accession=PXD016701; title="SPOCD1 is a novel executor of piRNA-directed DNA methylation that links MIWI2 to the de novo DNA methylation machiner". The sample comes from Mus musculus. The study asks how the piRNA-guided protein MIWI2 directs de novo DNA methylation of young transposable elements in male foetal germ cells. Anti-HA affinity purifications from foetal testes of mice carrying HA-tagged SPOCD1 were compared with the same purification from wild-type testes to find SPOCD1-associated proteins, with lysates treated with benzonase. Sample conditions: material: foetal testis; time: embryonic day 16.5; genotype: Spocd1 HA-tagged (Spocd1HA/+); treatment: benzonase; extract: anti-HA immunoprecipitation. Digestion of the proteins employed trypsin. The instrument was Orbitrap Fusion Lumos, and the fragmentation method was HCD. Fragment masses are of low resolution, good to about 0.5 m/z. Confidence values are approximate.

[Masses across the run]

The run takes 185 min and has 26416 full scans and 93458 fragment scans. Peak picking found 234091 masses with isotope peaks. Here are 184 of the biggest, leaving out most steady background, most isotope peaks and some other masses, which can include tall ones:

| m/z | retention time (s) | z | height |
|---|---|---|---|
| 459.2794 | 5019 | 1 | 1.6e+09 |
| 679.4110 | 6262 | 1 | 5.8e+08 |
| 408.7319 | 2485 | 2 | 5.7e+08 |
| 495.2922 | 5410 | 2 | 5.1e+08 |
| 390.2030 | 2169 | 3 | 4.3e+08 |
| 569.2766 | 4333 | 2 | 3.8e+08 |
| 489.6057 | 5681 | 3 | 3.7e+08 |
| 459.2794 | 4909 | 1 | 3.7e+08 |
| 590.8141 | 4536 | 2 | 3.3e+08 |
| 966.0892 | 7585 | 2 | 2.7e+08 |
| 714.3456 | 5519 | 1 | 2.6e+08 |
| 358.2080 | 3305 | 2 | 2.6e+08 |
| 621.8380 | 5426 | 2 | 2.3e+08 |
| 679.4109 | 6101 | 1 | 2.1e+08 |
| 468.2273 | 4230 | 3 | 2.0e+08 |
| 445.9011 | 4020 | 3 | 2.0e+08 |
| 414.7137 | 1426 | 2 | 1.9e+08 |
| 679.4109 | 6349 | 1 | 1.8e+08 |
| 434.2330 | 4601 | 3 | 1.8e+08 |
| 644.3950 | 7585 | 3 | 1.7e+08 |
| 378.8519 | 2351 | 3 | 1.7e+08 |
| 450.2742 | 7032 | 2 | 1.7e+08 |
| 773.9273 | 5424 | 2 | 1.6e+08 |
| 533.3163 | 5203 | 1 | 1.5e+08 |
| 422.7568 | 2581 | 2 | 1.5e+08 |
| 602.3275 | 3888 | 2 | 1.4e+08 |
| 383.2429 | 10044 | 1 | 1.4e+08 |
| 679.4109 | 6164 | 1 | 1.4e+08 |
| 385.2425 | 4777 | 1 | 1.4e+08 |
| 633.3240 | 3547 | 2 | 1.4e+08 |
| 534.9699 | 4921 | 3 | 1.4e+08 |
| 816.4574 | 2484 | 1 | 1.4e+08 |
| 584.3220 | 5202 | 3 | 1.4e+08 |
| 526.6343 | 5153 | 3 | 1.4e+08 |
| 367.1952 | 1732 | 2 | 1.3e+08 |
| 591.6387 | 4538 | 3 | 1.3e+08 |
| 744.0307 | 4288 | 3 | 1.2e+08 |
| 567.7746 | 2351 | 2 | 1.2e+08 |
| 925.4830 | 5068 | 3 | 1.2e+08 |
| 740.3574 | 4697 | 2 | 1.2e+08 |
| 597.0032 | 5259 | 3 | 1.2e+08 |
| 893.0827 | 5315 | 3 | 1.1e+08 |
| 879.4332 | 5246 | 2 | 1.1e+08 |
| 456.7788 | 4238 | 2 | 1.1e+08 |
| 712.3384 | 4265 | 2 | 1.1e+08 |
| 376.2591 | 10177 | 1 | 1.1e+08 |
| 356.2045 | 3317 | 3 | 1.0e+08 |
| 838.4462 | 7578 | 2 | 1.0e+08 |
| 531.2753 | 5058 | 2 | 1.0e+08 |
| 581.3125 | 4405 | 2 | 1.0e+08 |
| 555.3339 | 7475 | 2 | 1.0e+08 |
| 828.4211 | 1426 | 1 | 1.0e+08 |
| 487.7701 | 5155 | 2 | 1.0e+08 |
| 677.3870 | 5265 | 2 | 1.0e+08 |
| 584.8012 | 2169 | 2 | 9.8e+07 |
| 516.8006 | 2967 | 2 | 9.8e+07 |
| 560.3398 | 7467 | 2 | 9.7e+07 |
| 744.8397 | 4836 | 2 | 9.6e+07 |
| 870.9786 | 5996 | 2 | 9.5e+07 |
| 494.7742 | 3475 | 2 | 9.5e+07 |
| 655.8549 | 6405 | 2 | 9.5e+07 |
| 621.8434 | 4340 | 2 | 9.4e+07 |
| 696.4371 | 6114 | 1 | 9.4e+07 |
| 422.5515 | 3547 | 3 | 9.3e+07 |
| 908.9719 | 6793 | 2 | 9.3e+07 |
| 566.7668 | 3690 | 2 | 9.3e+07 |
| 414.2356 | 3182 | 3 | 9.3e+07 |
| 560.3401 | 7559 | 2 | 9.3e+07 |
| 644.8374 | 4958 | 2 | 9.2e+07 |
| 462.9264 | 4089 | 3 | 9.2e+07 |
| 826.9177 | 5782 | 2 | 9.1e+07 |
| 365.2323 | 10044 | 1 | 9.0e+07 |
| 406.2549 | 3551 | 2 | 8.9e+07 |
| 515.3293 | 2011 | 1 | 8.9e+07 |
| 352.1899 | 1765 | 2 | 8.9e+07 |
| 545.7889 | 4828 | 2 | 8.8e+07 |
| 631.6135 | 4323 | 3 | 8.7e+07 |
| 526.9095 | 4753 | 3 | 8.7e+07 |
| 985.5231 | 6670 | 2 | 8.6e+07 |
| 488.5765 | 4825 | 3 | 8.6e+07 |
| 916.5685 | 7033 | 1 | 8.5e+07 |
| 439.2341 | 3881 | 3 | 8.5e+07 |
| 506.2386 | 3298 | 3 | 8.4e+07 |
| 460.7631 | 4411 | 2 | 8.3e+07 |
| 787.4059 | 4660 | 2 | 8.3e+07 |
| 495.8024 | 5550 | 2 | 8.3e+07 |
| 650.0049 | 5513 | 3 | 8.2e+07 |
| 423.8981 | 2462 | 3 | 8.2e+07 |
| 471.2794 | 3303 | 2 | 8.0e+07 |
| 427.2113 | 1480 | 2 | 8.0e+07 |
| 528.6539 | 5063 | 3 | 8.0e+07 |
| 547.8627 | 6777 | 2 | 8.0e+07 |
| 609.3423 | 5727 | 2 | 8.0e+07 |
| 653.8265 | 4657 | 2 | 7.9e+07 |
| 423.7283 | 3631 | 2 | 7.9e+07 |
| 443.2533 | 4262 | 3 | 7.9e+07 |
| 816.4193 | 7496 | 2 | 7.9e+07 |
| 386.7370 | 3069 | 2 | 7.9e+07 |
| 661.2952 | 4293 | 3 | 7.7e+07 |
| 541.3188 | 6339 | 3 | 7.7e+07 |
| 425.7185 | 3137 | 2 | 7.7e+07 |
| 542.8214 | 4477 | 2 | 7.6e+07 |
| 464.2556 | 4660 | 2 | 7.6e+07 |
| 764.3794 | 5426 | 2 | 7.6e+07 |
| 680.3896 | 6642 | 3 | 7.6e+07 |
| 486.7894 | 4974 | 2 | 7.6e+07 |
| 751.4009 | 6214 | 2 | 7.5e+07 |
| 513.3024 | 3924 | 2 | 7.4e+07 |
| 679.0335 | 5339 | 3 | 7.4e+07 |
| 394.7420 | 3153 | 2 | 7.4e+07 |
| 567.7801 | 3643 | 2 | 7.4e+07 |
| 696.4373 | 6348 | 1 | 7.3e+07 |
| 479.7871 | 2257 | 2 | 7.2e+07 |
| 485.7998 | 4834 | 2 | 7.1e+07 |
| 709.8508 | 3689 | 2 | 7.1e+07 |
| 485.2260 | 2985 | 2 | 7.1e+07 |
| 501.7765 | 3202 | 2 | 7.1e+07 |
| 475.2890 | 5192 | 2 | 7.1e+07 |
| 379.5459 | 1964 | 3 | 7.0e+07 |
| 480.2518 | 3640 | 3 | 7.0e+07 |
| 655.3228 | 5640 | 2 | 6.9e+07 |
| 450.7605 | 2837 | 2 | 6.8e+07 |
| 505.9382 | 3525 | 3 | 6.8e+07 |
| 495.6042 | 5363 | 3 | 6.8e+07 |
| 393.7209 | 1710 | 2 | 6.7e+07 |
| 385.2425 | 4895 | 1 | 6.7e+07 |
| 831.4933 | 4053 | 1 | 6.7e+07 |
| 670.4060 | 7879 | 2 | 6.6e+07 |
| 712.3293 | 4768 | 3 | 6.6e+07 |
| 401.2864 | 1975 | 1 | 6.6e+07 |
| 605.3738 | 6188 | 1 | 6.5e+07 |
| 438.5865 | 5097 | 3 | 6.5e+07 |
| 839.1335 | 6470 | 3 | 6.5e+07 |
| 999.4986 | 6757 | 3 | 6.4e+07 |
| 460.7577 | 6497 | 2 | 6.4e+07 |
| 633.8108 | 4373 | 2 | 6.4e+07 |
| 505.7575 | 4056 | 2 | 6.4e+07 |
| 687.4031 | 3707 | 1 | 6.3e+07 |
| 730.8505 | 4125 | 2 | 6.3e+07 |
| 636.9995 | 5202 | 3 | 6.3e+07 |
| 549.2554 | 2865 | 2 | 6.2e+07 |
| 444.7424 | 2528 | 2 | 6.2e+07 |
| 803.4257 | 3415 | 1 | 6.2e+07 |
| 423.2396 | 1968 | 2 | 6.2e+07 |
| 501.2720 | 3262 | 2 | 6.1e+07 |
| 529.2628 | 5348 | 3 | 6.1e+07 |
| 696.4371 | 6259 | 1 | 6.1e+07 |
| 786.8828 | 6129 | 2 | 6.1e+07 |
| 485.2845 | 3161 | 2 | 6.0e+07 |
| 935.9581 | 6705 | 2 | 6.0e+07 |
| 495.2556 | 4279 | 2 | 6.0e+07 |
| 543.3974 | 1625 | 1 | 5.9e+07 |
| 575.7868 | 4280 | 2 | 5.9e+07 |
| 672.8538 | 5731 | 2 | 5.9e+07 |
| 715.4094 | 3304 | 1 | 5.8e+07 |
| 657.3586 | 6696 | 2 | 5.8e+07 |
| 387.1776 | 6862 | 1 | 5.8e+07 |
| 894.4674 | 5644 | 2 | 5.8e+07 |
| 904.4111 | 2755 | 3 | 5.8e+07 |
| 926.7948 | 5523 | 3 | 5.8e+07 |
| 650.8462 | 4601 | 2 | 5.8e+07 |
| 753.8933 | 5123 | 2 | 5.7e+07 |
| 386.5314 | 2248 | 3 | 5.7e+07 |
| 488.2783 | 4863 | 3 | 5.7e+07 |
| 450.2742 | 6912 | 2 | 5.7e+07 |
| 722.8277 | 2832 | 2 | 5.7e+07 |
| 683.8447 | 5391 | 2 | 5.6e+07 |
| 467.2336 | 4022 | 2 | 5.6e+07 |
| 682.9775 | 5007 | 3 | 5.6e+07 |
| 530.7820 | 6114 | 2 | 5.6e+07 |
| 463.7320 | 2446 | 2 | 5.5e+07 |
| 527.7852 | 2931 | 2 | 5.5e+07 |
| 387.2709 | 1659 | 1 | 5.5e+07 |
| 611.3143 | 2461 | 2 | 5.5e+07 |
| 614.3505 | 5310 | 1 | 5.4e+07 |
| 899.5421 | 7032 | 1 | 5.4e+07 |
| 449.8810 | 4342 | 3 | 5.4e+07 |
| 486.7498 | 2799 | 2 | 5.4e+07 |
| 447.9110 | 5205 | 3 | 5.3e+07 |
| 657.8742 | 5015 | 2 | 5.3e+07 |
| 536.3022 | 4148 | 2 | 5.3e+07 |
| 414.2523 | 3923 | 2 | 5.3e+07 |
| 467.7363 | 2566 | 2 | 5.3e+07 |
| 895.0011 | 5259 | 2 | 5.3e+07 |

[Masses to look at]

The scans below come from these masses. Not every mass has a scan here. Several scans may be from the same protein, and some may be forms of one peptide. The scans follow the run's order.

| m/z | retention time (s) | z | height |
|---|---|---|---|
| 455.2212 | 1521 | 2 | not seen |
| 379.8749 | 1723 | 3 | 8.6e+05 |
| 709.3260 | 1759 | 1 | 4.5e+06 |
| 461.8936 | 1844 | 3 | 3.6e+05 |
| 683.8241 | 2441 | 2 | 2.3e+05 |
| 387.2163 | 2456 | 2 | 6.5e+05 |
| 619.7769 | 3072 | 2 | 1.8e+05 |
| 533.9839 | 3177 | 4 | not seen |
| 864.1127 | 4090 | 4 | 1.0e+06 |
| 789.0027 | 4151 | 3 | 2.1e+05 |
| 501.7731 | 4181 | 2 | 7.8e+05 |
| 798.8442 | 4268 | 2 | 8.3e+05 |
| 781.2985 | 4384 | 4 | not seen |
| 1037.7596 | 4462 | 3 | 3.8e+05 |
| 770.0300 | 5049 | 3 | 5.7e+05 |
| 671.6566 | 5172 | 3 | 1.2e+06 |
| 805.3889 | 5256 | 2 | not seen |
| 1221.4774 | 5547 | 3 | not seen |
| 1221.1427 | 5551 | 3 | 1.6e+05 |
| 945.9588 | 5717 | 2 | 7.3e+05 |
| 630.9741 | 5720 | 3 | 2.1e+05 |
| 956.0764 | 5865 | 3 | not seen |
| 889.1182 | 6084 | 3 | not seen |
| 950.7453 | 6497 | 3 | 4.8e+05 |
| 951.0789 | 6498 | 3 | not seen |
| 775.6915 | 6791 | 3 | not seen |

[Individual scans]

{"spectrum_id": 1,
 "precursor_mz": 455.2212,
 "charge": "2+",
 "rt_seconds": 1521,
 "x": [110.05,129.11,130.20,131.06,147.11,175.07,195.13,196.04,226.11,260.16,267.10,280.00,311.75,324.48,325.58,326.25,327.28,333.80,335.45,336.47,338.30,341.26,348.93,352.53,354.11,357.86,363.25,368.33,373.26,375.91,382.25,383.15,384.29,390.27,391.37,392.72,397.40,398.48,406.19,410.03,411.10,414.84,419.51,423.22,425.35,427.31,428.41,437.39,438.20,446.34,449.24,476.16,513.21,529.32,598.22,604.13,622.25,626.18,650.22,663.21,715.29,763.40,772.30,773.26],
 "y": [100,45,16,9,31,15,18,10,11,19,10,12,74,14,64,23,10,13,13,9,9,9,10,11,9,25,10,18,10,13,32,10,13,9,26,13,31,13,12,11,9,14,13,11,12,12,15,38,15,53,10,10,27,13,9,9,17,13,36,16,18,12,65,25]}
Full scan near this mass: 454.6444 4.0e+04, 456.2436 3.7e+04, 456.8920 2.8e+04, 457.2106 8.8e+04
Best candidate: HGGTC(cam)HLK
Assignment confidence: 95%
Next best: none in contention
Matched peaks: y1-H2O+ 129.11; y1+ 147.11; b2+ 195.13; y2+ 260.16; b6++ 325.58; b7++ 382.25; y3+ 397.40; prec-H2O++ 446.34; b5+ 513.21; b6+ 650.22; y6+ 715.29; b7+ 763.40; y7+ 772.30; y7+ iso1 773.26

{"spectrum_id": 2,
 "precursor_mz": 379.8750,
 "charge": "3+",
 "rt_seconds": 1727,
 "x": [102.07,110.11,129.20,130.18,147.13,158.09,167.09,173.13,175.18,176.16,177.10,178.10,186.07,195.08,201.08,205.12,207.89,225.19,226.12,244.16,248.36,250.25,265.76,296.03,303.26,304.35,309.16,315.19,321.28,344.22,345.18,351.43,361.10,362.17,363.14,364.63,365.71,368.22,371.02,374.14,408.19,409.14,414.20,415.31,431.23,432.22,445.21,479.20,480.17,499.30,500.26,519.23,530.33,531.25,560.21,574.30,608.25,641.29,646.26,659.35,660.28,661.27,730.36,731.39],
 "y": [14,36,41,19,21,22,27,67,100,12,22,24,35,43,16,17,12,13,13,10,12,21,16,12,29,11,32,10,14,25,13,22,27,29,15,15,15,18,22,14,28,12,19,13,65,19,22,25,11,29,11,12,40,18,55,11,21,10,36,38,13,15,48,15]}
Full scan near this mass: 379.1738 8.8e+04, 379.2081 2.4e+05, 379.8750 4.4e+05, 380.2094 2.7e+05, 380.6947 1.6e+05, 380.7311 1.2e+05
Best candidate: GHNVAEVQKR
Assignment confidence: 99%
Next best: none in contention
Matched peaks: Imm-H 110.11; y1-NH3+ 158.09; a2+ 167.09; y1+ 175.18; b2-H2O+ 177.10; b2+ 195.08; y2+ 303.26; b3+ 309.16; y6++ 365.71; b4+ 408.19; y3-NH3+ 414.20; y3+ 431.23; y3+ iso1 432.22; b5+ 479.20; b5+ iso1 480.17; y4+ 530.33; y4+ iso1 531.25; b6+ 608.25; y5+ 659.35; y5+ iso1 660.28; y6+ 730.36; y6+ iso1 731.39

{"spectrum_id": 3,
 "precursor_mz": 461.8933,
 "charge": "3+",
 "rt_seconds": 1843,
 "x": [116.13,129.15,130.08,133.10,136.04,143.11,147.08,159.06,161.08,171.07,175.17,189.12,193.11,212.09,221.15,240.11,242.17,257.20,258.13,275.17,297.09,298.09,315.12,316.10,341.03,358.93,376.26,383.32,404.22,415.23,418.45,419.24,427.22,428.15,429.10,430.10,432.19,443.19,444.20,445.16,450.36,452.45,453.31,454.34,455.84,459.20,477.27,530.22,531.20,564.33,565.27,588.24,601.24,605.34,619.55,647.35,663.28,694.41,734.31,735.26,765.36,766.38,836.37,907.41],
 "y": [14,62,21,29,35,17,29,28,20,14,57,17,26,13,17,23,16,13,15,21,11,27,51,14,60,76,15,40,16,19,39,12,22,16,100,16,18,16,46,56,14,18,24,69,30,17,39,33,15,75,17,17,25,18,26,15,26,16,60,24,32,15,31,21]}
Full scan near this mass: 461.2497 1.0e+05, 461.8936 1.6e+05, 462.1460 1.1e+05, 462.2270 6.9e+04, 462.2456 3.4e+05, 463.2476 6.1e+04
Best candidate: QQGYAAC(cam)QTTKK
Assignment confidence: 99%
Next best: none in contention
Matched peaks: y1-H2O+ or b2++ 129.15; Imm-Y 136.04; y1+ 147.08; b2-NH3+ 240.11; y2-H2O+ or b2+ 257.20; y2-NH3+ 258.13; y2+ 275.17; b3-NH3+ 297.09; y3+ 376.26; y6++ 383.32; b8-H2O++ or y8-H2O++ 445.16; y8++ or b8++ 454.34; prec-H2O+++ 455.84; b4-H2O+ or y4-H2O+ 459.20; y4+ 477.27; b5-H2O+ 530.22; y10++ 564.33; b6-H2O+ 601.24; y5+ 605.34; b11++ or y11-H2O++ 619.55; y6+ 765.36; y6+ iso1 766.38; y7+ 836.37; y8+ or b8+ 907.41

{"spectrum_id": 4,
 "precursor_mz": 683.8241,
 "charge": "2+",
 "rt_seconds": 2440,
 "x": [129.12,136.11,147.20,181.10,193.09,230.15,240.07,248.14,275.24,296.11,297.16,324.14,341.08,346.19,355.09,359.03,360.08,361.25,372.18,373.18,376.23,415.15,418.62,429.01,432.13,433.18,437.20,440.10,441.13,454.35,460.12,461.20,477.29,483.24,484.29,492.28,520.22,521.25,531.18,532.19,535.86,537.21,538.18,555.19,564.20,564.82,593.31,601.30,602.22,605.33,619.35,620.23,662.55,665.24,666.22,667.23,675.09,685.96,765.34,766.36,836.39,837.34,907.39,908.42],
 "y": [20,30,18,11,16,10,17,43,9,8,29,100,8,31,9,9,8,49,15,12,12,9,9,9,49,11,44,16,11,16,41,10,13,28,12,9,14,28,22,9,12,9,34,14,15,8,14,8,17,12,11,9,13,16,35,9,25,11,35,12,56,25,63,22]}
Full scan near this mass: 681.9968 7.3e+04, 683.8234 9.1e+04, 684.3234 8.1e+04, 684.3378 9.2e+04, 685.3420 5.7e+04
Compared with scan 3, the neutral mass is about 17.02 Da lighter. Recurring here: that scan's y1+, y2+, y3+, y4+, y5+, y6+, y7+ and y10++.
Best candidate: (pyro)-QQGYAAC(cam)QTTKK
Assignment confidence: 99%
Next best: none in contention
Matched peaks: Imm-Y 136.11; y1+ 147.20; b2+ 240.07; y2+ 275.24; b3+ 297.16; y3+ 376.23; a4+ 432.13; y8++ 454.35; b4+ 460.12; b4+ iso1 461.20; y4+ 477.29; b5+ 531.18; b5+ iso1 532.19; y9++ 535.86; y10++ 564.20; b6+ 602.22; y5+ 605.33; y6+ 765.34; y6+ iso1 766.36; y7+ 836.39; y7+ iso1 837.34; y8+ 907.39; y8+ iso1 908.42

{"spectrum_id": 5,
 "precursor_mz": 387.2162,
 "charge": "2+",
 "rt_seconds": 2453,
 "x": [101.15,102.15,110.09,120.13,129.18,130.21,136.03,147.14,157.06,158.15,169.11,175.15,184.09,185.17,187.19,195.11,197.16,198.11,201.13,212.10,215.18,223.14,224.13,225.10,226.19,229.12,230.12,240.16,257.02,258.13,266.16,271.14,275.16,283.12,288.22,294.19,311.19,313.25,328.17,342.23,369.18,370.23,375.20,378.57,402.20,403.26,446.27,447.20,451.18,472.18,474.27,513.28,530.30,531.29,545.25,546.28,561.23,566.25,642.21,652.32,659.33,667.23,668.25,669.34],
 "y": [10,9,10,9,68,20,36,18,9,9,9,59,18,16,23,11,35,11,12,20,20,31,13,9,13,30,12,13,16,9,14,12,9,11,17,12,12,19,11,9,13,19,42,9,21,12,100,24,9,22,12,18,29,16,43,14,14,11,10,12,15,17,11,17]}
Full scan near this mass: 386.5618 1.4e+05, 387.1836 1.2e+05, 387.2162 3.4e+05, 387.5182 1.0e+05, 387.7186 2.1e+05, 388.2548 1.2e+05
Best candidate: NNVASLR
Assignment confidence: 99%
Next best: none in contention
Matched peaks: y1-H2O+ 157.06; y1+ 175.15; a2+ 201.13; b2-NH3+ 212.10; b2+ 229.12; y2-NH3+ 271.14; y2+ 288.22; b3-NH3+ 311.19; b3+ 328.17; y3+ 375.20; y4+ 446.27; y4+ iso1 447.20; y5+ 545.25; y5+ iso1 546.28; y6+ 659.33

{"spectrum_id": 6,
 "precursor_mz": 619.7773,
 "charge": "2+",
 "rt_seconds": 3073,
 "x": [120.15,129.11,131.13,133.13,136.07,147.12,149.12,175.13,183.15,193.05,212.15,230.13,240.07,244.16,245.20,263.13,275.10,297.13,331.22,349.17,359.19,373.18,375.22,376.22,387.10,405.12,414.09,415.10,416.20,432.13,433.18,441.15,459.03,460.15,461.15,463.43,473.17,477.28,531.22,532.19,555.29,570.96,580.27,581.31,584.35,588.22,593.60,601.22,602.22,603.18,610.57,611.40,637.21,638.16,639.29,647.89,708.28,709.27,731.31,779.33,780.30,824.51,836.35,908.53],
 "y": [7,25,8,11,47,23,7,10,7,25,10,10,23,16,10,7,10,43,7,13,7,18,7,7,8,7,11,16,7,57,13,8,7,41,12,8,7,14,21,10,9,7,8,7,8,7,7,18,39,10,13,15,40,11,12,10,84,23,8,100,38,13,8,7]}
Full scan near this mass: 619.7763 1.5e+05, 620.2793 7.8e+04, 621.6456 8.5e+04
Compared with scan 4, this peptide measures about 128.09 Da lighter. Recurring here: that scan's b2+, b3+, b4+, b5+, b6+ and y1+. Shifted by that mass: scan 4's y4+ to 349.17 (y3+ here), y5+ to 477.28 (y4+ here), y6+ to 637.21 (y5+ here), y7+ to 708.28 (y6+ here), y8+ to 779.33 (y7+ here).
Best candidate: (pyro)-QQGYAAC(cam)QTTK
Assignment confidence: 99%
Next best: none in contention
Matched peaks: y1-H2O+ 129.11; Imm-Y 136.07; y1+ 147.12; a2+ 212.15; y2-H2O+ 230.13; b2+ 240.07; b3+ 297.13; y3-H2O+ 331.22; y3+ 349.17; a4+ 432.13; b4+ 460.15; b4+ iso1 461.15; y4+ 477.28; b5+ 531.22; b6+ 602.22; b6+ iso1 603.18; y5+ 637.21; y5+ iso1 638.16; y6+ 708.28; y6+ iso1 709.27; y7+ 779.33; y7+ iso1 780.30

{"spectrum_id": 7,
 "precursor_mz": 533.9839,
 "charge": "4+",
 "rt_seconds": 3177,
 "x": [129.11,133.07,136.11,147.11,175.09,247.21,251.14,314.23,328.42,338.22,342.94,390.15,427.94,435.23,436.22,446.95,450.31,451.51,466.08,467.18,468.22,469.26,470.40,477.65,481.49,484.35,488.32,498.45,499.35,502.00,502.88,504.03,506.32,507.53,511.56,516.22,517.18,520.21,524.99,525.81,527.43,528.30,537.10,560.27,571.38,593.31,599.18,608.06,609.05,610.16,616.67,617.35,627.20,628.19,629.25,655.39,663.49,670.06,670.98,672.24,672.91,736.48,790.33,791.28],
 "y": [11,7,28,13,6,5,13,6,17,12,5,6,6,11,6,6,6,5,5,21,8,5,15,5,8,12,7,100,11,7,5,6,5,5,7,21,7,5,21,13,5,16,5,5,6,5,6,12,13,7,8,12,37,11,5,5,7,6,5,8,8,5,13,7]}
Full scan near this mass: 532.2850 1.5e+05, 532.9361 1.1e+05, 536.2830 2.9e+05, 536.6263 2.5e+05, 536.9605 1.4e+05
Best candidate: IHTGEKPYEC(cam)QYC(cam)EYR
Assignment confidence: 99%
Next best: none in contention
Matched peaks: Imm-Y 136.11; y1+ 175.09; b2+ 251.14; y2+ 338.22; y3+ 467.18; y3+ iso1 468.22; b5-H2O+ 520.21; b9++ 528.30; y4+ 627.20; y4+ iso1 628.19; y5+ 790.33; y5+ iso1 791.28

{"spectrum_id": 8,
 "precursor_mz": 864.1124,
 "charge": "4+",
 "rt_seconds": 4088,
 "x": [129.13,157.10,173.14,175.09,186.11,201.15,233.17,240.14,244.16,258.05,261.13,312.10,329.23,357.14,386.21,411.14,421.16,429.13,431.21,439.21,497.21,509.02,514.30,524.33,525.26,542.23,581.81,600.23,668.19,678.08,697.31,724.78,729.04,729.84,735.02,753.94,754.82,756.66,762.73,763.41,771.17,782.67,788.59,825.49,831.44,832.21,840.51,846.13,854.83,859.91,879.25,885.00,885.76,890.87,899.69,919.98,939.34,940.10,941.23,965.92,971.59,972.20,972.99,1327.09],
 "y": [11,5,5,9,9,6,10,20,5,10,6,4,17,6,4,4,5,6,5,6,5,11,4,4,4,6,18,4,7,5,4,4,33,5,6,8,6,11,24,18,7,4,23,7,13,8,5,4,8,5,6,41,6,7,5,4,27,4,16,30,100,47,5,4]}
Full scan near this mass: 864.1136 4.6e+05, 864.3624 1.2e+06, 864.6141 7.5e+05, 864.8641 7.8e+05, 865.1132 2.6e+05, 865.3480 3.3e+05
Best candidate: LSGVGQPYC(cam)EC(cam)NSGFTGDSC(cam)DREISC(cam)RGER
Assignment confidence: 99%
Next best: none in contention
Matched peaks: y1-H2O+ 157.10; a2+ 173.14; y1+ 175.09; b2+ 201.15; b3-H2O+ 240.14; b3+ 258.05; a4+ 329.23; b4+ 357.14; y7++ 439.21; b6-H2O+ 524.33; b6+ 542.23; y9++ 581.81; y19-H2O+++ 729.04; y12++ 762.73; y20+++ 788.59; y21+++ 831.44; y22+++ 885.00; y23+++ 939.34; y24+++ 971.59

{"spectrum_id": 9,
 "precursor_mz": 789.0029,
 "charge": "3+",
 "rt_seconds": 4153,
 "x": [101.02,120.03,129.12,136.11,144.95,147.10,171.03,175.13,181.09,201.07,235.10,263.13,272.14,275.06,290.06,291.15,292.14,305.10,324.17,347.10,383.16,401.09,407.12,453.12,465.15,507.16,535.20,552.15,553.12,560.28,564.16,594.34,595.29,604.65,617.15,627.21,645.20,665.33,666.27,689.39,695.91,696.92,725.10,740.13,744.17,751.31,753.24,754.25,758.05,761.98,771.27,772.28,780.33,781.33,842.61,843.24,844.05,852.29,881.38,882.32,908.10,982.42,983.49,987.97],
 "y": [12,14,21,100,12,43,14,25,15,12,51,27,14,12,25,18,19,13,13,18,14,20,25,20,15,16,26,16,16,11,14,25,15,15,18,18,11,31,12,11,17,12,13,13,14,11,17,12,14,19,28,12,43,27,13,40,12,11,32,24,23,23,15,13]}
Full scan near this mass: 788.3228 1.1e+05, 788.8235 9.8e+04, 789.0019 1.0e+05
Best candidate: VYQC(cam)EYC(cam)EYSTTDASGFKR with an M+1 precursor
Assignment confidence: 99%
Next best: none in contention
Matched peaks: Imm-F 120.03; Imm-Y 136.11; y1+ 175.13; a2+ 235.10; b2+ 263.13; y4+ 507.16; y10++ 535.20; y5+ 594.34; y6+ 665.33; y6+ iso1 666.27; y7+ 780.33; y7+ iso1 781.33; b6+ 843.24; b6+ iso1 844.05; y8+ 881.38; y9+ 982.42; y9+ iso1 983.49

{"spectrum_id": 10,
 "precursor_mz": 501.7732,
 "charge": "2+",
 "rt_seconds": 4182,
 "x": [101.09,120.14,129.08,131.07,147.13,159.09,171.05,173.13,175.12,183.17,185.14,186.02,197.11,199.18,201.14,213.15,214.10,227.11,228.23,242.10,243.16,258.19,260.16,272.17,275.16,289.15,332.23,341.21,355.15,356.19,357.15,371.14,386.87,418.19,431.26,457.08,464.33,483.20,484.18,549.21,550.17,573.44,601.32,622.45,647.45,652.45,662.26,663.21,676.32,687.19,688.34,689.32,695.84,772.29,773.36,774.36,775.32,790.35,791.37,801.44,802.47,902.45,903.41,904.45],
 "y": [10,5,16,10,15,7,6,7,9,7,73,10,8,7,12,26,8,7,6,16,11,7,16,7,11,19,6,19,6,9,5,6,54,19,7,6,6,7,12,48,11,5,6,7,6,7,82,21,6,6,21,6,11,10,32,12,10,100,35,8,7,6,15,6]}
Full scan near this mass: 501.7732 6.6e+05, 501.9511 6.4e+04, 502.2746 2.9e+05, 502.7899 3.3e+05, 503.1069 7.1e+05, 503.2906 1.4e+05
Best candidate: VLQLMENR
Assignment confidence: 99%
Next best: none in contention
Matched peaks: y1+ 175.12; a2+ 185.14; b2+ 213.15; y2-NH3+ 272.17; y4++ 275.16; y2+ 289.15; b3+ 341.21; y6-H2O++ 386.87; y3+ 418.19; y4+ 549.21; y4+ iso1 550.17; y5+ 662.26; y5+ iso1 663.21; y6-H2O+ 772.29; y6-NH3+ 773.36; y6-NH3+ iso1 774.36; y6+ 790.35; y6+ iso1 791.37; y7+ 903.41; y7+ iso1 904.45

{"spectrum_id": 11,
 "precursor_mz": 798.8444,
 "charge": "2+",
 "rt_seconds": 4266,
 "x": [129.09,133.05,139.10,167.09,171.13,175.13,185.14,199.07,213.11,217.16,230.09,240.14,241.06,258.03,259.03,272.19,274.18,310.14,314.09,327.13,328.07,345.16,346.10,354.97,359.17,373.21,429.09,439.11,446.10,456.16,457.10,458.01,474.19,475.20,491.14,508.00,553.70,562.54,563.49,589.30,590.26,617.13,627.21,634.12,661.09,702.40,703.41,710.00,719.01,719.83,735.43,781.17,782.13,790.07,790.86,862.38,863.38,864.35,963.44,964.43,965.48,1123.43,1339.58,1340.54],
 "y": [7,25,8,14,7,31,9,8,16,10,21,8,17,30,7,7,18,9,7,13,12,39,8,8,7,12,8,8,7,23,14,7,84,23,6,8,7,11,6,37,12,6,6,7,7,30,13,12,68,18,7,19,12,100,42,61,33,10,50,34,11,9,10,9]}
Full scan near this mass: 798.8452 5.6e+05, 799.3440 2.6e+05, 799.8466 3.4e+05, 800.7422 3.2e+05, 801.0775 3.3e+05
Best candidate: C(cam)PSEC(cam)TC(cam)LDTVVR
Assignment confidence: 99%
Next best: none in contention
Matched peaks: a1+ 133.05; y1+ 175.13; a2+ 230.09; b2-H2O+ 240.14; b2-NH3+ 241.06; b2+ 258.03; y2+ 274.18; b3-H2O+ 327.13; b3+ 345.16; y3+ 373.21; a4+ 446.10; b4-H2O+ 456.16; b4+ or y4+ 474.19; y9++ 562.54; y5+ 589.30; y5+ iso1 590.26; b5-NH3+ 617.13; b5+ 634.12; y6+ 702.40; y6+ iso1 703.41; y12-H2O++ 710.00; y12++ 719.01; prec-H2O++ 790.07; y7+ 862.38; y7+ iso1 863.38; y8+ 963.44; y8+ iso1 964.43; y9+ or b9+ 1123.43; y11+ 1339.58; y11+ iso1 1340.54

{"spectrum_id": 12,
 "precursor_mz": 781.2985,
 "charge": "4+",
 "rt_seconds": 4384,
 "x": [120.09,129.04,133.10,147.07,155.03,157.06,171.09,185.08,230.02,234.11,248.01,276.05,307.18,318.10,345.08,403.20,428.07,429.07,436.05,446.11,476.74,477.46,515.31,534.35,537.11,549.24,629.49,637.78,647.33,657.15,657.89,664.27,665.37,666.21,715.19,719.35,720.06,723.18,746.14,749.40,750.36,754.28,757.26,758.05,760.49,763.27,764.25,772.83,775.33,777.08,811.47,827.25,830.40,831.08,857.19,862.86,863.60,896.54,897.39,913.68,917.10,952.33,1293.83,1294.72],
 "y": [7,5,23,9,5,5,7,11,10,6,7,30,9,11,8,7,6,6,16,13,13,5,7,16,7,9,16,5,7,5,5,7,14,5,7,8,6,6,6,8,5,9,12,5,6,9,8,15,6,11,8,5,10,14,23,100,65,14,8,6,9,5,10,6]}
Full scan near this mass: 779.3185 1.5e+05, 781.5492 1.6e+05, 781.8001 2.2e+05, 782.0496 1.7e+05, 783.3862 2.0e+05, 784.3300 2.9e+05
Best candidate: C(cam)DC(cam)TPGYIGEHC(cam)DIDFDDC(cam)QDNKC(cam)K
Assignment confidence: 99%
Next best: none in contention
Matched peaks: Imm-F 120.09; y1-H2O+ 129.04; a1+ 133.10; y1+ 147.07; a2+ 248.01; b2+ 276.05; y2+ 307.18; b3+ 436.05; y7++ 476.74; y8++ 534.35; b4+ 537.11; y4+ 549.24; y5-NH3+ 647.33; y5+ 664.27; y10++ 665.37; y17+++ 719.35; y18+++ 757.26; y6-NH3+ 775.33; prec-H2O++++ 777.08; y19+++ 811.47; y20+++ 830.40; y21+++ 862.86; y22+++ 896.54; y14++ 917.10; y7+ 952.33; y21++ 1293.83

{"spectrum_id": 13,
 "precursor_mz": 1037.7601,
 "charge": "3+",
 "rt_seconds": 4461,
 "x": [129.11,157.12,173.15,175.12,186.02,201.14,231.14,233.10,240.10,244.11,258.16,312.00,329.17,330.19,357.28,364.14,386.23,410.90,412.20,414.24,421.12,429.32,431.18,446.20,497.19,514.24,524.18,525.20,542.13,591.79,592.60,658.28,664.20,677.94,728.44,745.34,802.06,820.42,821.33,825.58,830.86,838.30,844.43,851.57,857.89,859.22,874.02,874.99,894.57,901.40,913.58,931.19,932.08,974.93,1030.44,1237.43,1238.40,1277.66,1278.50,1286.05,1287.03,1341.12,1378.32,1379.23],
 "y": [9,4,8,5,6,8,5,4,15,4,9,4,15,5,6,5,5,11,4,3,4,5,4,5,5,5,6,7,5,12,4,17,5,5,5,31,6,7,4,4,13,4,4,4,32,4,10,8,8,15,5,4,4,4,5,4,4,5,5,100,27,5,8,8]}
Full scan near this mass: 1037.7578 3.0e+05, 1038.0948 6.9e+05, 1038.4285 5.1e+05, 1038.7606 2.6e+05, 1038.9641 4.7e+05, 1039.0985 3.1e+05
Compared with scan 8, the neutral mass is about 342.16 Da lighter. Shared peaks include that scan's b2+, b3+, b4+, b6+ and y1+. Shifted by that mass, divided by the ion's charge: that scan's y9++ to 410.90 (y6++ here), y12++ to 591.79 (y9++ here).
Best candidate: LSGVGQPYC(cam)EC(cam)NSGFTGDSC(cam)DREISC(cam)R
Assignment confidence: 99%
Next best: none in contention
Matched peaks: y1-H2O+ 157.12; a2+ 173.15; y1+ 175.12; b2+ 201.14; b3-H2O+ 240.10; b3+ 258.16; a4+ 329.17; b4+ 357.28; y6++ 410.90; b5+ 414.24; b6-NH3+ 525.20; b6+ 542.13; y9++ 591.79; y5+ 664.20; y11++ 677.94; y12++ 728.44; y13++ 802.06; y6+ 820.42; y6+ iso1 821.33; y15++ 874.02; y16++ 931.19; y23++ 1378.32

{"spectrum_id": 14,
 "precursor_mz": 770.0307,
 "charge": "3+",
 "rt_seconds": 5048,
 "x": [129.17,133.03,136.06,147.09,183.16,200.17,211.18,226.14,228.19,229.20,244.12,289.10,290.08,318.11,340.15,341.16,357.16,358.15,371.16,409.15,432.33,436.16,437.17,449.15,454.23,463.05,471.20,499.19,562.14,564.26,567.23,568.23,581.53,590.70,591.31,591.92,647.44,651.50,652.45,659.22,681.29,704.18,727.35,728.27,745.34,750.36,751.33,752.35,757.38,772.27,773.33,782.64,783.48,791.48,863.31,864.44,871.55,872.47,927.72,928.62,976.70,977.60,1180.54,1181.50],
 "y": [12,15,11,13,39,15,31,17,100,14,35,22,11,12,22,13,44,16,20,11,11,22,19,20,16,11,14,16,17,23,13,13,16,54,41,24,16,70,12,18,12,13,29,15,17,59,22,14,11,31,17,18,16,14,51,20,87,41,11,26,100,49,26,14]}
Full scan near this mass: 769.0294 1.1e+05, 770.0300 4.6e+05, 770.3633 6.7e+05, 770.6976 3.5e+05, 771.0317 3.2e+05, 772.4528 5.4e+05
Best candidate: INEPIC(cam)QC(cam)LPGYLGEKC(cam)EK
Assignment confidence: 99%
Next best: none in contention
Matched peaks: Imm-Y 136.06; y1+ 147.09; a2+ 200.17; b2+ 228.19; b3-NH3+ 340.15; b3+ 357.16; y3+ 436.16; b4+ 454.23; y4+ 564.26; b5+ 567.23; y10++ 590.70; y11++ 647.44; y16+++ 651.50; b6+ or y12++ 727.35; y6+ 750.36; y6+ iso1 751.33; y13++ 791.48; y7+ 863.31; y7+ iso1 864.44; y14++ 871.55; y16++ 976.70; y10+ 1180.54; y10+ iso1 1181.50

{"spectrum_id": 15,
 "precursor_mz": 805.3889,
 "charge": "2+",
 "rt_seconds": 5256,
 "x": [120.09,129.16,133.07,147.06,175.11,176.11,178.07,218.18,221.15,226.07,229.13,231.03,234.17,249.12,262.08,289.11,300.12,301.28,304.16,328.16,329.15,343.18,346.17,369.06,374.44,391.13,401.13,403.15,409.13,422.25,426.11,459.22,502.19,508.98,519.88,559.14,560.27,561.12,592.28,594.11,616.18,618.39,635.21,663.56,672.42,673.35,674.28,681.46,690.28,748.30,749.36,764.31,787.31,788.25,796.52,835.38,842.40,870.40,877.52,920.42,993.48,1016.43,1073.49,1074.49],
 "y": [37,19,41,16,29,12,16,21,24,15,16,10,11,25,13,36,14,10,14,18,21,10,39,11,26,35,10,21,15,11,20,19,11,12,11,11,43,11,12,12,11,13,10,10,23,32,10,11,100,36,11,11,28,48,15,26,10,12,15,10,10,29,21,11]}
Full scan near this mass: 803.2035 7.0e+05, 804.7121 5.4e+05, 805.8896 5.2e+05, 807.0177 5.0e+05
Best candidate: FTC(cam)QGPMDITIQAK
Assignment confidence: 99%
Next best: none in contention
Matched peaks: y1+ 147.06; y2+ 218.18; a2+ 221.15; b2-H2O+ 231.03; b2+ 249.12; y3-H2O+ 328.16; y3-NH3+ 329.15; y3+ 346.17; b3-H2O+ 391.13; b3+ 409.13; y4+ 459.22; y5+ 560.27; y5+ iso1 561.12; b5+ 594.11; y6+ 673.35; y12++ 681.46; y7+ 788.25; prec-H2O++ 796.52; y9+ 1016.43; y10+ 1073.49; y10+ iso1 1074.49

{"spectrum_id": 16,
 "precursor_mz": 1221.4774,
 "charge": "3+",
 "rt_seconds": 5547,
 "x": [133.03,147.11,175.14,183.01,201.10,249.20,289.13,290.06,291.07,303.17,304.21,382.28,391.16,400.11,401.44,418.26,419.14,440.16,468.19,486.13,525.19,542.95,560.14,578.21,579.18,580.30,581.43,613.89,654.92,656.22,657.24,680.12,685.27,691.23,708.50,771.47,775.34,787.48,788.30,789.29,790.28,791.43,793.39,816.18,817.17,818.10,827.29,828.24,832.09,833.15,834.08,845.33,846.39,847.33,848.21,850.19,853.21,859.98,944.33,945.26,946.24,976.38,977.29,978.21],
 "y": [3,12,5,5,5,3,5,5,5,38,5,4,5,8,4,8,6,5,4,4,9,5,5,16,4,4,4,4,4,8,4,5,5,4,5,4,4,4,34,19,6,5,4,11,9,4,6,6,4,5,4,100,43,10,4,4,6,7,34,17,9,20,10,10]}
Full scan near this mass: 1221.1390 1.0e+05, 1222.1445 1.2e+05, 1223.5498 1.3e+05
Best candidate: VC(cam)AHGMC(cam)QPSSQSGFTC(cam)EC(cam)EEGWMGPLC(cam)DQR with an M+1 precursor
Assignment confidence: 98%
Next best: none in contention
Matched peaks: y1+ 175.14; y2+ 303.17; y3-H2O+ 400.11; y3+ 418.26; b4+ 468.19; b5+ 525.19; y4-H2O+ 560.14; y4+ 578.21; y4+ iso1 579.18; b6+ 656.22; b6+ iso1 657.24; y5+ 691.23; y6+ 788.30; y6+ iso1 789.29; b7+ 816.18; y7+ 845.33; y7+ iso1 846.39; b8+ 944.33; b8+ iso1 945.26; y8+ 976.38; y8+ iso1 977.29

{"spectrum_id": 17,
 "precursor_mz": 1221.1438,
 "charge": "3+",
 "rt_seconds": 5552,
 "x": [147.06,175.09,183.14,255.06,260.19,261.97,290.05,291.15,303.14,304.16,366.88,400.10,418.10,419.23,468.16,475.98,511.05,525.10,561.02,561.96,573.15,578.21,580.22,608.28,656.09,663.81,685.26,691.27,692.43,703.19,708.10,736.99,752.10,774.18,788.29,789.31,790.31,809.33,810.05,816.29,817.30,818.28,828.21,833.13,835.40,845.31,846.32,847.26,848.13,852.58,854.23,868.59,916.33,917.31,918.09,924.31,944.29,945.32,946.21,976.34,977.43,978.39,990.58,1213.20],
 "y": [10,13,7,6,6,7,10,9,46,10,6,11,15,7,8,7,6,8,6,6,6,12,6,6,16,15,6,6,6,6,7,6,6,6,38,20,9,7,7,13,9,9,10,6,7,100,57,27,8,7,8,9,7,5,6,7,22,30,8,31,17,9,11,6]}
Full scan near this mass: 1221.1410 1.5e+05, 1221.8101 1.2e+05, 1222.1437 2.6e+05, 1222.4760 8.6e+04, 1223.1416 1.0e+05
Best candidate: VC(cam)AHGMC(cam)QPSSQSGFTC(cam)EC(cam)EEGWMGPLC(cam)DQR
Assignment confidence: 99%
Next best: none in contention
Matched peaks: y1+ 175.09; y4++ 290.05; y2+ 303.14; y3-H2O+ 400.10; y3+ 418.10; b4+ 468.16; b5+ 525.10; y4+ 578.21; b11++ 608.28; b6+ 656.09; y5+ 691.27; y6+ 788.29; y6+ iso1 789.31; b7+ 816.29; b7+ iso1 817.30; b15++ 818.28; y7-NH3+ 828.21; y7+ 845.31; y7+ iso1 846.32; b16++ 868.59; a8+ 916.33; b8+ 944.29; y8+ 976.34; y8+ iso1 977.43

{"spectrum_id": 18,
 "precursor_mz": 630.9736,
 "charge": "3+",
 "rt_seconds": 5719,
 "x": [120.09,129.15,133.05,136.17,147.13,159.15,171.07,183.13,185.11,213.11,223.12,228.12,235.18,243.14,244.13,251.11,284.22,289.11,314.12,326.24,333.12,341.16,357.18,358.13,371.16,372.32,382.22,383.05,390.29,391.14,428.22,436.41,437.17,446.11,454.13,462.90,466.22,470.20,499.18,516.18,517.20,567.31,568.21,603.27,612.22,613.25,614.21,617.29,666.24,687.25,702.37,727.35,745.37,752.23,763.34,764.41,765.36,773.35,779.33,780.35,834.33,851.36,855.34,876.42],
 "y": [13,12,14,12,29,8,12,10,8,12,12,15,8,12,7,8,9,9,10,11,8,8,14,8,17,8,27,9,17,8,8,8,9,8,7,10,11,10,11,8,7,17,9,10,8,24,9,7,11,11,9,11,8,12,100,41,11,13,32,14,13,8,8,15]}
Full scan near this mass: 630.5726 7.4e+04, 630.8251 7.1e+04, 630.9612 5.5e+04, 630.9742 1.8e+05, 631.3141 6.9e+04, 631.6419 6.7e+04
Compared with scan 14, this peptide measures about 417.17 Da lighter. Recurring here: scan 14's b2+, b3+, b4+, b5+ and y1+. Moved by the same mass, divided by the ion's charge: that scan's y6+ to 333.12 (y3+ here), y7+ to 446.11 (y4+ here), y10+ to 763.34 (y7+ here), y10++ to 382.22 (y7++ here).
Best candidate: INEPIC(cam)QC(cam)LPGYLGEK
Assignment confidence: 99%
Next best: none in contention
Matched peaks: Imm-Y 136.17; y1+ 147.13; b2+ 228.12; y3+ 333.12; b3+ 357.18; y7++ 382.22; b4-NH3+ 437.17; y4+ 446.11; b4+ 454.13; b8-H2O++ 499.18; b5+ 567.31; b10++ 613.25; y6+ 666.24; b6+ 727.35; y7-H2O+ 745.37; y7+ 763.34; y7+ iso1 764.41; b7+ 855.34; y8+ 876.42

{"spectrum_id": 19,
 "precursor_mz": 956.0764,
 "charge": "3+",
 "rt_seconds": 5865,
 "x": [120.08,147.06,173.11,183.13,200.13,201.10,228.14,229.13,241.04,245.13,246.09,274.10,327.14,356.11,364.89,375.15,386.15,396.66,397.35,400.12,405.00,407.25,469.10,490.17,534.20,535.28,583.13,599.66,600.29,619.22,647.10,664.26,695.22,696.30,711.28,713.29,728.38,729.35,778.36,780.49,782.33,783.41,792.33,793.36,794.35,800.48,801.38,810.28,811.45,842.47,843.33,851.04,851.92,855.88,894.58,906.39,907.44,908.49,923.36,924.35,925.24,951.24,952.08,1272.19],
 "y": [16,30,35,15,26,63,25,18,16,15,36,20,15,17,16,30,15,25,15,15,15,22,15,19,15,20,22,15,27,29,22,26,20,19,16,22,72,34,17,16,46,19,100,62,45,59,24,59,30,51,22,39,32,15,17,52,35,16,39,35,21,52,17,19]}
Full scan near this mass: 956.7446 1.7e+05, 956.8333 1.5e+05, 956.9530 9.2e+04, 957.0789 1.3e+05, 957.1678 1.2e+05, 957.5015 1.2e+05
Best candidate: C(cam)LEGHGGVLC(cam)DEEEDLFNPC(cam)QM(ox)IK
Assignment confidence: 99%
Next best: none in contention
Matched peaks: Imm-F 120.08; y1+ 147.06; a2+ 246.09; b2+ 274.10; b7++ 356.11; a3+ 375.15; y6++ or b8-H2O++ 396.66; y3+ 407.25; y4+ 535.28; b11++ 599.66; b12++ 664.26; y5+ 695.22; b7+ 711.28; a8+ 782.33; y6+ 792.33; b8+ 810.28; b8+ iso1 811.45; b15++ 851.04; y7+ 906.39; b9+ 923.36

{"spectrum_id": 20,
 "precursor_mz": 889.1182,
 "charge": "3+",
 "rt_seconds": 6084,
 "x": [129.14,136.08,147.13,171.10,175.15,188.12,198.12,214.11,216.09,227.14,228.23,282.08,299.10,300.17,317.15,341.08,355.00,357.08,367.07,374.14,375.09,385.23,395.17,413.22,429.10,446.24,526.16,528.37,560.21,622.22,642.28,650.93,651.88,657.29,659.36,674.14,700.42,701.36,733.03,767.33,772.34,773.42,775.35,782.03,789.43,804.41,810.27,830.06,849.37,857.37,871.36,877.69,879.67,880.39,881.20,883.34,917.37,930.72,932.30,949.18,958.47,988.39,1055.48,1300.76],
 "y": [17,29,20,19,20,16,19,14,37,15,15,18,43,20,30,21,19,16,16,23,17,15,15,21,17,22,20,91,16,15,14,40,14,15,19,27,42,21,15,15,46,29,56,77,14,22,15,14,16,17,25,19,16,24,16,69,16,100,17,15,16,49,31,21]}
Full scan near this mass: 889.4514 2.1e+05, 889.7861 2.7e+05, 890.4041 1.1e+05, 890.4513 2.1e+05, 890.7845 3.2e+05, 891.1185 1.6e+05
Relative to scan 5, this peptide measures about 1891.91 Da heavier. Shared peaks include scan 5's y1+, y4+ and y6+.
Best candidate: QSTLNFDSPLYVGGMPGKNNVASLR
Assignment confidence: 99%
Next best: none in contention
Matched peaks: Imm-Y 136.08; y1+ 175.15; a2+ or y3++ 188.12; b2-H2O+ 198.12; b2+ 216.09; b3-H2O+ 299.10; b3+ 317.15; b4-NH3+ 413.22; y4+ 446.24; b5-H2O+ 526.16; y12++ 622.22; y13++ 650.93; y6+ 659.36; y14++ 700.42; y7+ 773.42; y15++ 782.03; b7-NH3+ 789.43; y18++ 930.72; y9+ 958.47; y19++ 988.39; y10+ 1055.48; y13+ 1300.76

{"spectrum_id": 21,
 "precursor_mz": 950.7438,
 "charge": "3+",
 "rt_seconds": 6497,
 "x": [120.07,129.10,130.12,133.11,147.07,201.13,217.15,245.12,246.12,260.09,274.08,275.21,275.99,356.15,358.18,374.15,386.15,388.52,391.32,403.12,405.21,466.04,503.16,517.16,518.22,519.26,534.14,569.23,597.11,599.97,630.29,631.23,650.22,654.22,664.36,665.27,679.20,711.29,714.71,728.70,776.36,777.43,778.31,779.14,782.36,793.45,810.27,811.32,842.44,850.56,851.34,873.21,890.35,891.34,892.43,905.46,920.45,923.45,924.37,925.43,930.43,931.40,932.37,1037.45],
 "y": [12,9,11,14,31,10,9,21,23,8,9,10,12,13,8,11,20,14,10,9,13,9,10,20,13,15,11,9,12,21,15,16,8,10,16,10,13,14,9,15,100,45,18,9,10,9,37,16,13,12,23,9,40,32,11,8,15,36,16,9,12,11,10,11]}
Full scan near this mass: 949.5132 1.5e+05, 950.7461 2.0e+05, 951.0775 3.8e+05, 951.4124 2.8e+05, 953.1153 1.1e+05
Compared with scan 19, this peptide measures about 16.00 Da lighter. Recurring here: scan 19's b2+, b7+, b7++, b8+, b9+, b11++, b12++ and y1+. Moved by the same mass: that scan's y3+ to 391.32, y4+ to 519.26, y5+ to 679.20, y6+ to 776.36, y7+ to 890.35.
Best candidate: C(cam)LEGHGGVLC(cam)DEEEDLFNPC(cam)QMIK
Assignment confidence: 99%
Next best: none in contention
Matched peaks: Imm-F 120.07; y1-H2O+ 129.10; a1+ 133.11; y1+ 147.07; a2+ 246.12; b2+ 274.08; b7++ 356.15; y3-NH3+ 374.15; y3+ 391.32; b3+ 403.12; y4+ 519.26; a5+ 569.23; b5+ 597.11; b11++ 599.97; b6+ 654.22; b12++ 664.36; y5+ 679.20; b7+ 711.29; b13++ 728.70; y6+ 776.36; y6+ iso1 777.43; a8+ 782.36; b14++ 793.45; b8+ 810.27; b8+ iso1 811.32; y7+ 890.35; b9+ 923.45; b9+ iso1 924.37; y8+ 1037.45

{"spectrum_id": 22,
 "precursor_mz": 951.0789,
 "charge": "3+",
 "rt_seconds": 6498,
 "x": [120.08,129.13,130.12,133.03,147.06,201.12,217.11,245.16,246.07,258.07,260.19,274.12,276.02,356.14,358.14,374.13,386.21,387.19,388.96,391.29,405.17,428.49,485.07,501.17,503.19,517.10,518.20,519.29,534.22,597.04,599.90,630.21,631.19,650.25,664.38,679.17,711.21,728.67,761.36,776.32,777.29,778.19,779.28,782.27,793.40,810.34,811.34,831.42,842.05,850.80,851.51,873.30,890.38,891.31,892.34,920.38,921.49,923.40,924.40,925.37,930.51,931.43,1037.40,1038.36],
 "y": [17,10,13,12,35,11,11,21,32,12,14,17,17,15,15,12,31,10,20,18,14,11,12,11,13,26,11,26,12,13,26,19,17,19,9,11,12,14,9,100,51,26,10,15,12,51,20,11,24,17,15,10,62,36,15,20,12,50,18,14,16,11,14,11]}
Best candidate: C(cam)LEGHGGVLC(cam)DEEEDLFNPC(cam)QMIK with an M+1 precursor
Assignment confidence: 99%
Next best: none in contention
Matched peaks: Imm-F 120.08; a1+ 133.03; y1+ 147.06; a2+ 246.07; y2+ 260.19; b2+ 274.12; b7++ 356.14; y3-NH3+ 374.13; y3+ 391.29; y4+ 519.29; b11++ 599.90; b12++ 664.38; y5+ 679.17; b7+ 711.21; b13++ 728.67; y6+ 776.32; y6+ iso1 777.29; b14++ 793.40; b8+ 810.34; b8+ iso1 811.34; b15++ 850.80; y7+ 890.38; y7+ iso1 891.31; b9+ 923.40; b9+ iso1 924.40; y8+ 1037.40; y8+ iso1 1038.36

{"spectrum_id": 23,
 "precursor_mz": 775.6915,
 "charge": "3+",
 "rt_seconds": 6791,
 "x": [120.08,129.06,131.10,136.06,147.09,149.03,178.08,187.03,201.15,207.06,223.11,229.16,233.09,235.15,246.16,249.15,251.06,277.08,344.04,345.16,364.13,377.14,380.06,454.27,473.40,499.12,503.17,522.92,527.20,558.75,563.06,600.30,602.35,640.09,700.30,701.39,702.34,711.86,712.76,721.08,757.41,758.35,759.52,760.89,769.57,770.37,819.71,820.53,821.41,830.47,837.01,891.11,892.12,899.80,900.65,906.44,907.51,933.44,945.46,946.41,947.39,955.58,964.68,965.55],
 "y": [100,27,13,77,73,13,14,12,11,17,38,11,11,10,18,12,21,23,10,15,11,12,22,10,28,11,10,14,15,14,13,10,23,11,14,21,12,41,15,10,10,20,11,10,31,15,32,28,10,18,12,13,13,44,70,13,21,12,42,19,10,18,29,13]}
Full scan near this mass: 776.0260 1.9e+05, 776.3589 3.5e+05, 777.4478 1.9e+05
Best candidate: YSFEC(cam)TDGSSFVDEVEKVVK
Assignment confidence: 99%
Next best: none in contention
Matched peaks: Imm-F 120.08; y1-H2O+ 129.06; Imm-Y 136.06; y1+ 147.09; a2+ 223.11; y2-NH3+ 229.16; b2-H2O+ 233.09; y2+ 246.16; b2+ 251.06; y3+ 345.16; y4+ or y8++ 473.40; y9++ 522.92; b4+ 527.20; y5+ 602.35; y11++ 640.09; y6+ 701.39; y6+ iso1 702.34; y13++ 711.86; y14++ 769.57; y15++ 819.71; y7+ 830.47; y16++ 899.80; y8+ 945.46; y8+ iso1 946.41; y17++ 964.68

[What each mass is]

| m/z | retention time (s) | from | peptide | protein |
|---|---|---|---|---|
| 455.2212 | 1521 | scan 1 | HGGTC(cam)HLK | Slit2 |
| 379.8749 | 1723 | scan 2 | GHNVAEVQKR | Slit2 |
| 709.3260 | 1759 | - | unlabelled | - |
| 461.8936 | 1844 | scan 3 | QQGYAAC(cam)QTTKK | Slit2 |
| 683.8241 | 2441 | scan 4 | (pyro)-QQGYAAC(cam)QTTKK | Slit2 |
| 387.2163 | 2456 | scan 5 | NNVASLR | Slit2 |
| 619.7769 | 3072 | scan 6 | (pyro)-QQGYAAC(cam)QTTK | Slit2 |
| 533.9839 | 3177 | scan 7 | IHTGEKPYEC(cam)QYC(cam)EYR | Zfx |
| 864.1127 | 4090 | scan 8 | LSGVGQPYC(cam)EC(cam)NSGFTGDSC(cam)DREISC(cam)RGER | Slit2 |
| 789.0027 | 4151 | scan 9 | VYQC(cam)EYC(cam)EYSTTDASGFKR with an M+1 precursor | Zfx |
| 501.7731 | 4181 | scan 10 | VLQLMENR | Slit2 |
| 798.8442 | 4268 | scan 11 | C(cam)PSEC(cam)TC(cam)LDTVVR | Slit2 |
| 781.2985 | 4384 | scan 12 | C(cam)DC(cam)TPGYIGEHC(cam)DIDFDDC(cam)QDNKC(cam)K | Slit2 |
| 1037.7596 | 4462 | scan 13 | LSGVGQPYC(cam)EC(cam)NSGFTGDSC(cam)DREISC(cam)R | Slit2 |
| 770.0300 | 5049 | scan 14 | INEPIC(cam)QC(cam)LPGYLGEKC(cam)EK | Slit2 |
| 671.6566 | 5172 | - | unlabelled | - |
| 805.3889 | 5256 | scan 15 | FTC(cam)QGPMDITIQAK | a variant or close relative of Slit2 |
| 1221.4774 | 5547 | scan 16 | VC(cam)AHGMC(cam)QPSSQSGFTC(cam)EC(cam)EEGWMGPLC(cam)DQR with an M+1 precursor | Slit2 |
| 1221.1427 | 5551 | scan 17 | VC(cam)AHGMC(cam)QPSSQSGFTC(cam)EC(cam)EEGWMGPLC(cam)DQR | Slit2 |
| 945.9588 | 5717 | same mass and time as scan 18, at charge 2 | INEPIC(cam)QC(cam)LPGYLGEK | Slit2 |
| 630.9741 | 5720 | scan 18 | INEPIC(cam)QC(cam)LPGYLGEK | Slit2 |
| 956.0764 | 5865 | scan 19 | C(cam)LEGHGGVLC(cam)DEEEDLFNPC(cam)QM(ox)IK | Slit2 |
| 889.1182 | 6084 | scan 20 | QSTLNFDSPLYVGGMPGKNNVASLR | Slit2 |
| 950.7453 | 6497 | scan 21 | C(cam)LEGHGGVLC(cam)DEEEDLFNPC(cam)QMIK | Slit2 |
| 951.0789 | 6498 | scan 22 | C(cam)LEGHGGVLC(cam)DEEEDLFNPC(cam)QMIK with an M+1 precursor | Slit2 |
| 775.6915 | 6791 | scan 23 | YSFEC(cam)TDGSSFVDEVEKVVK | Slit2 |

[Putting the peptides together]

- Scans 1, 2, 3, 4, 5, 6, 8, 10, 11, 12, 13, 14, 15, 16, 17, 18, 19, 20, 21, 22 and 23: 17 peptides of Slit homolog 2 protein (Slit2, Q9R1B9) or of its close relatives.
- Scans 7 and 9: 2 peptides of Zinc finger X-chromosomal protein (Zfx, P17012). These scans cover residues 563-578 and 740-758 of its 799 residues.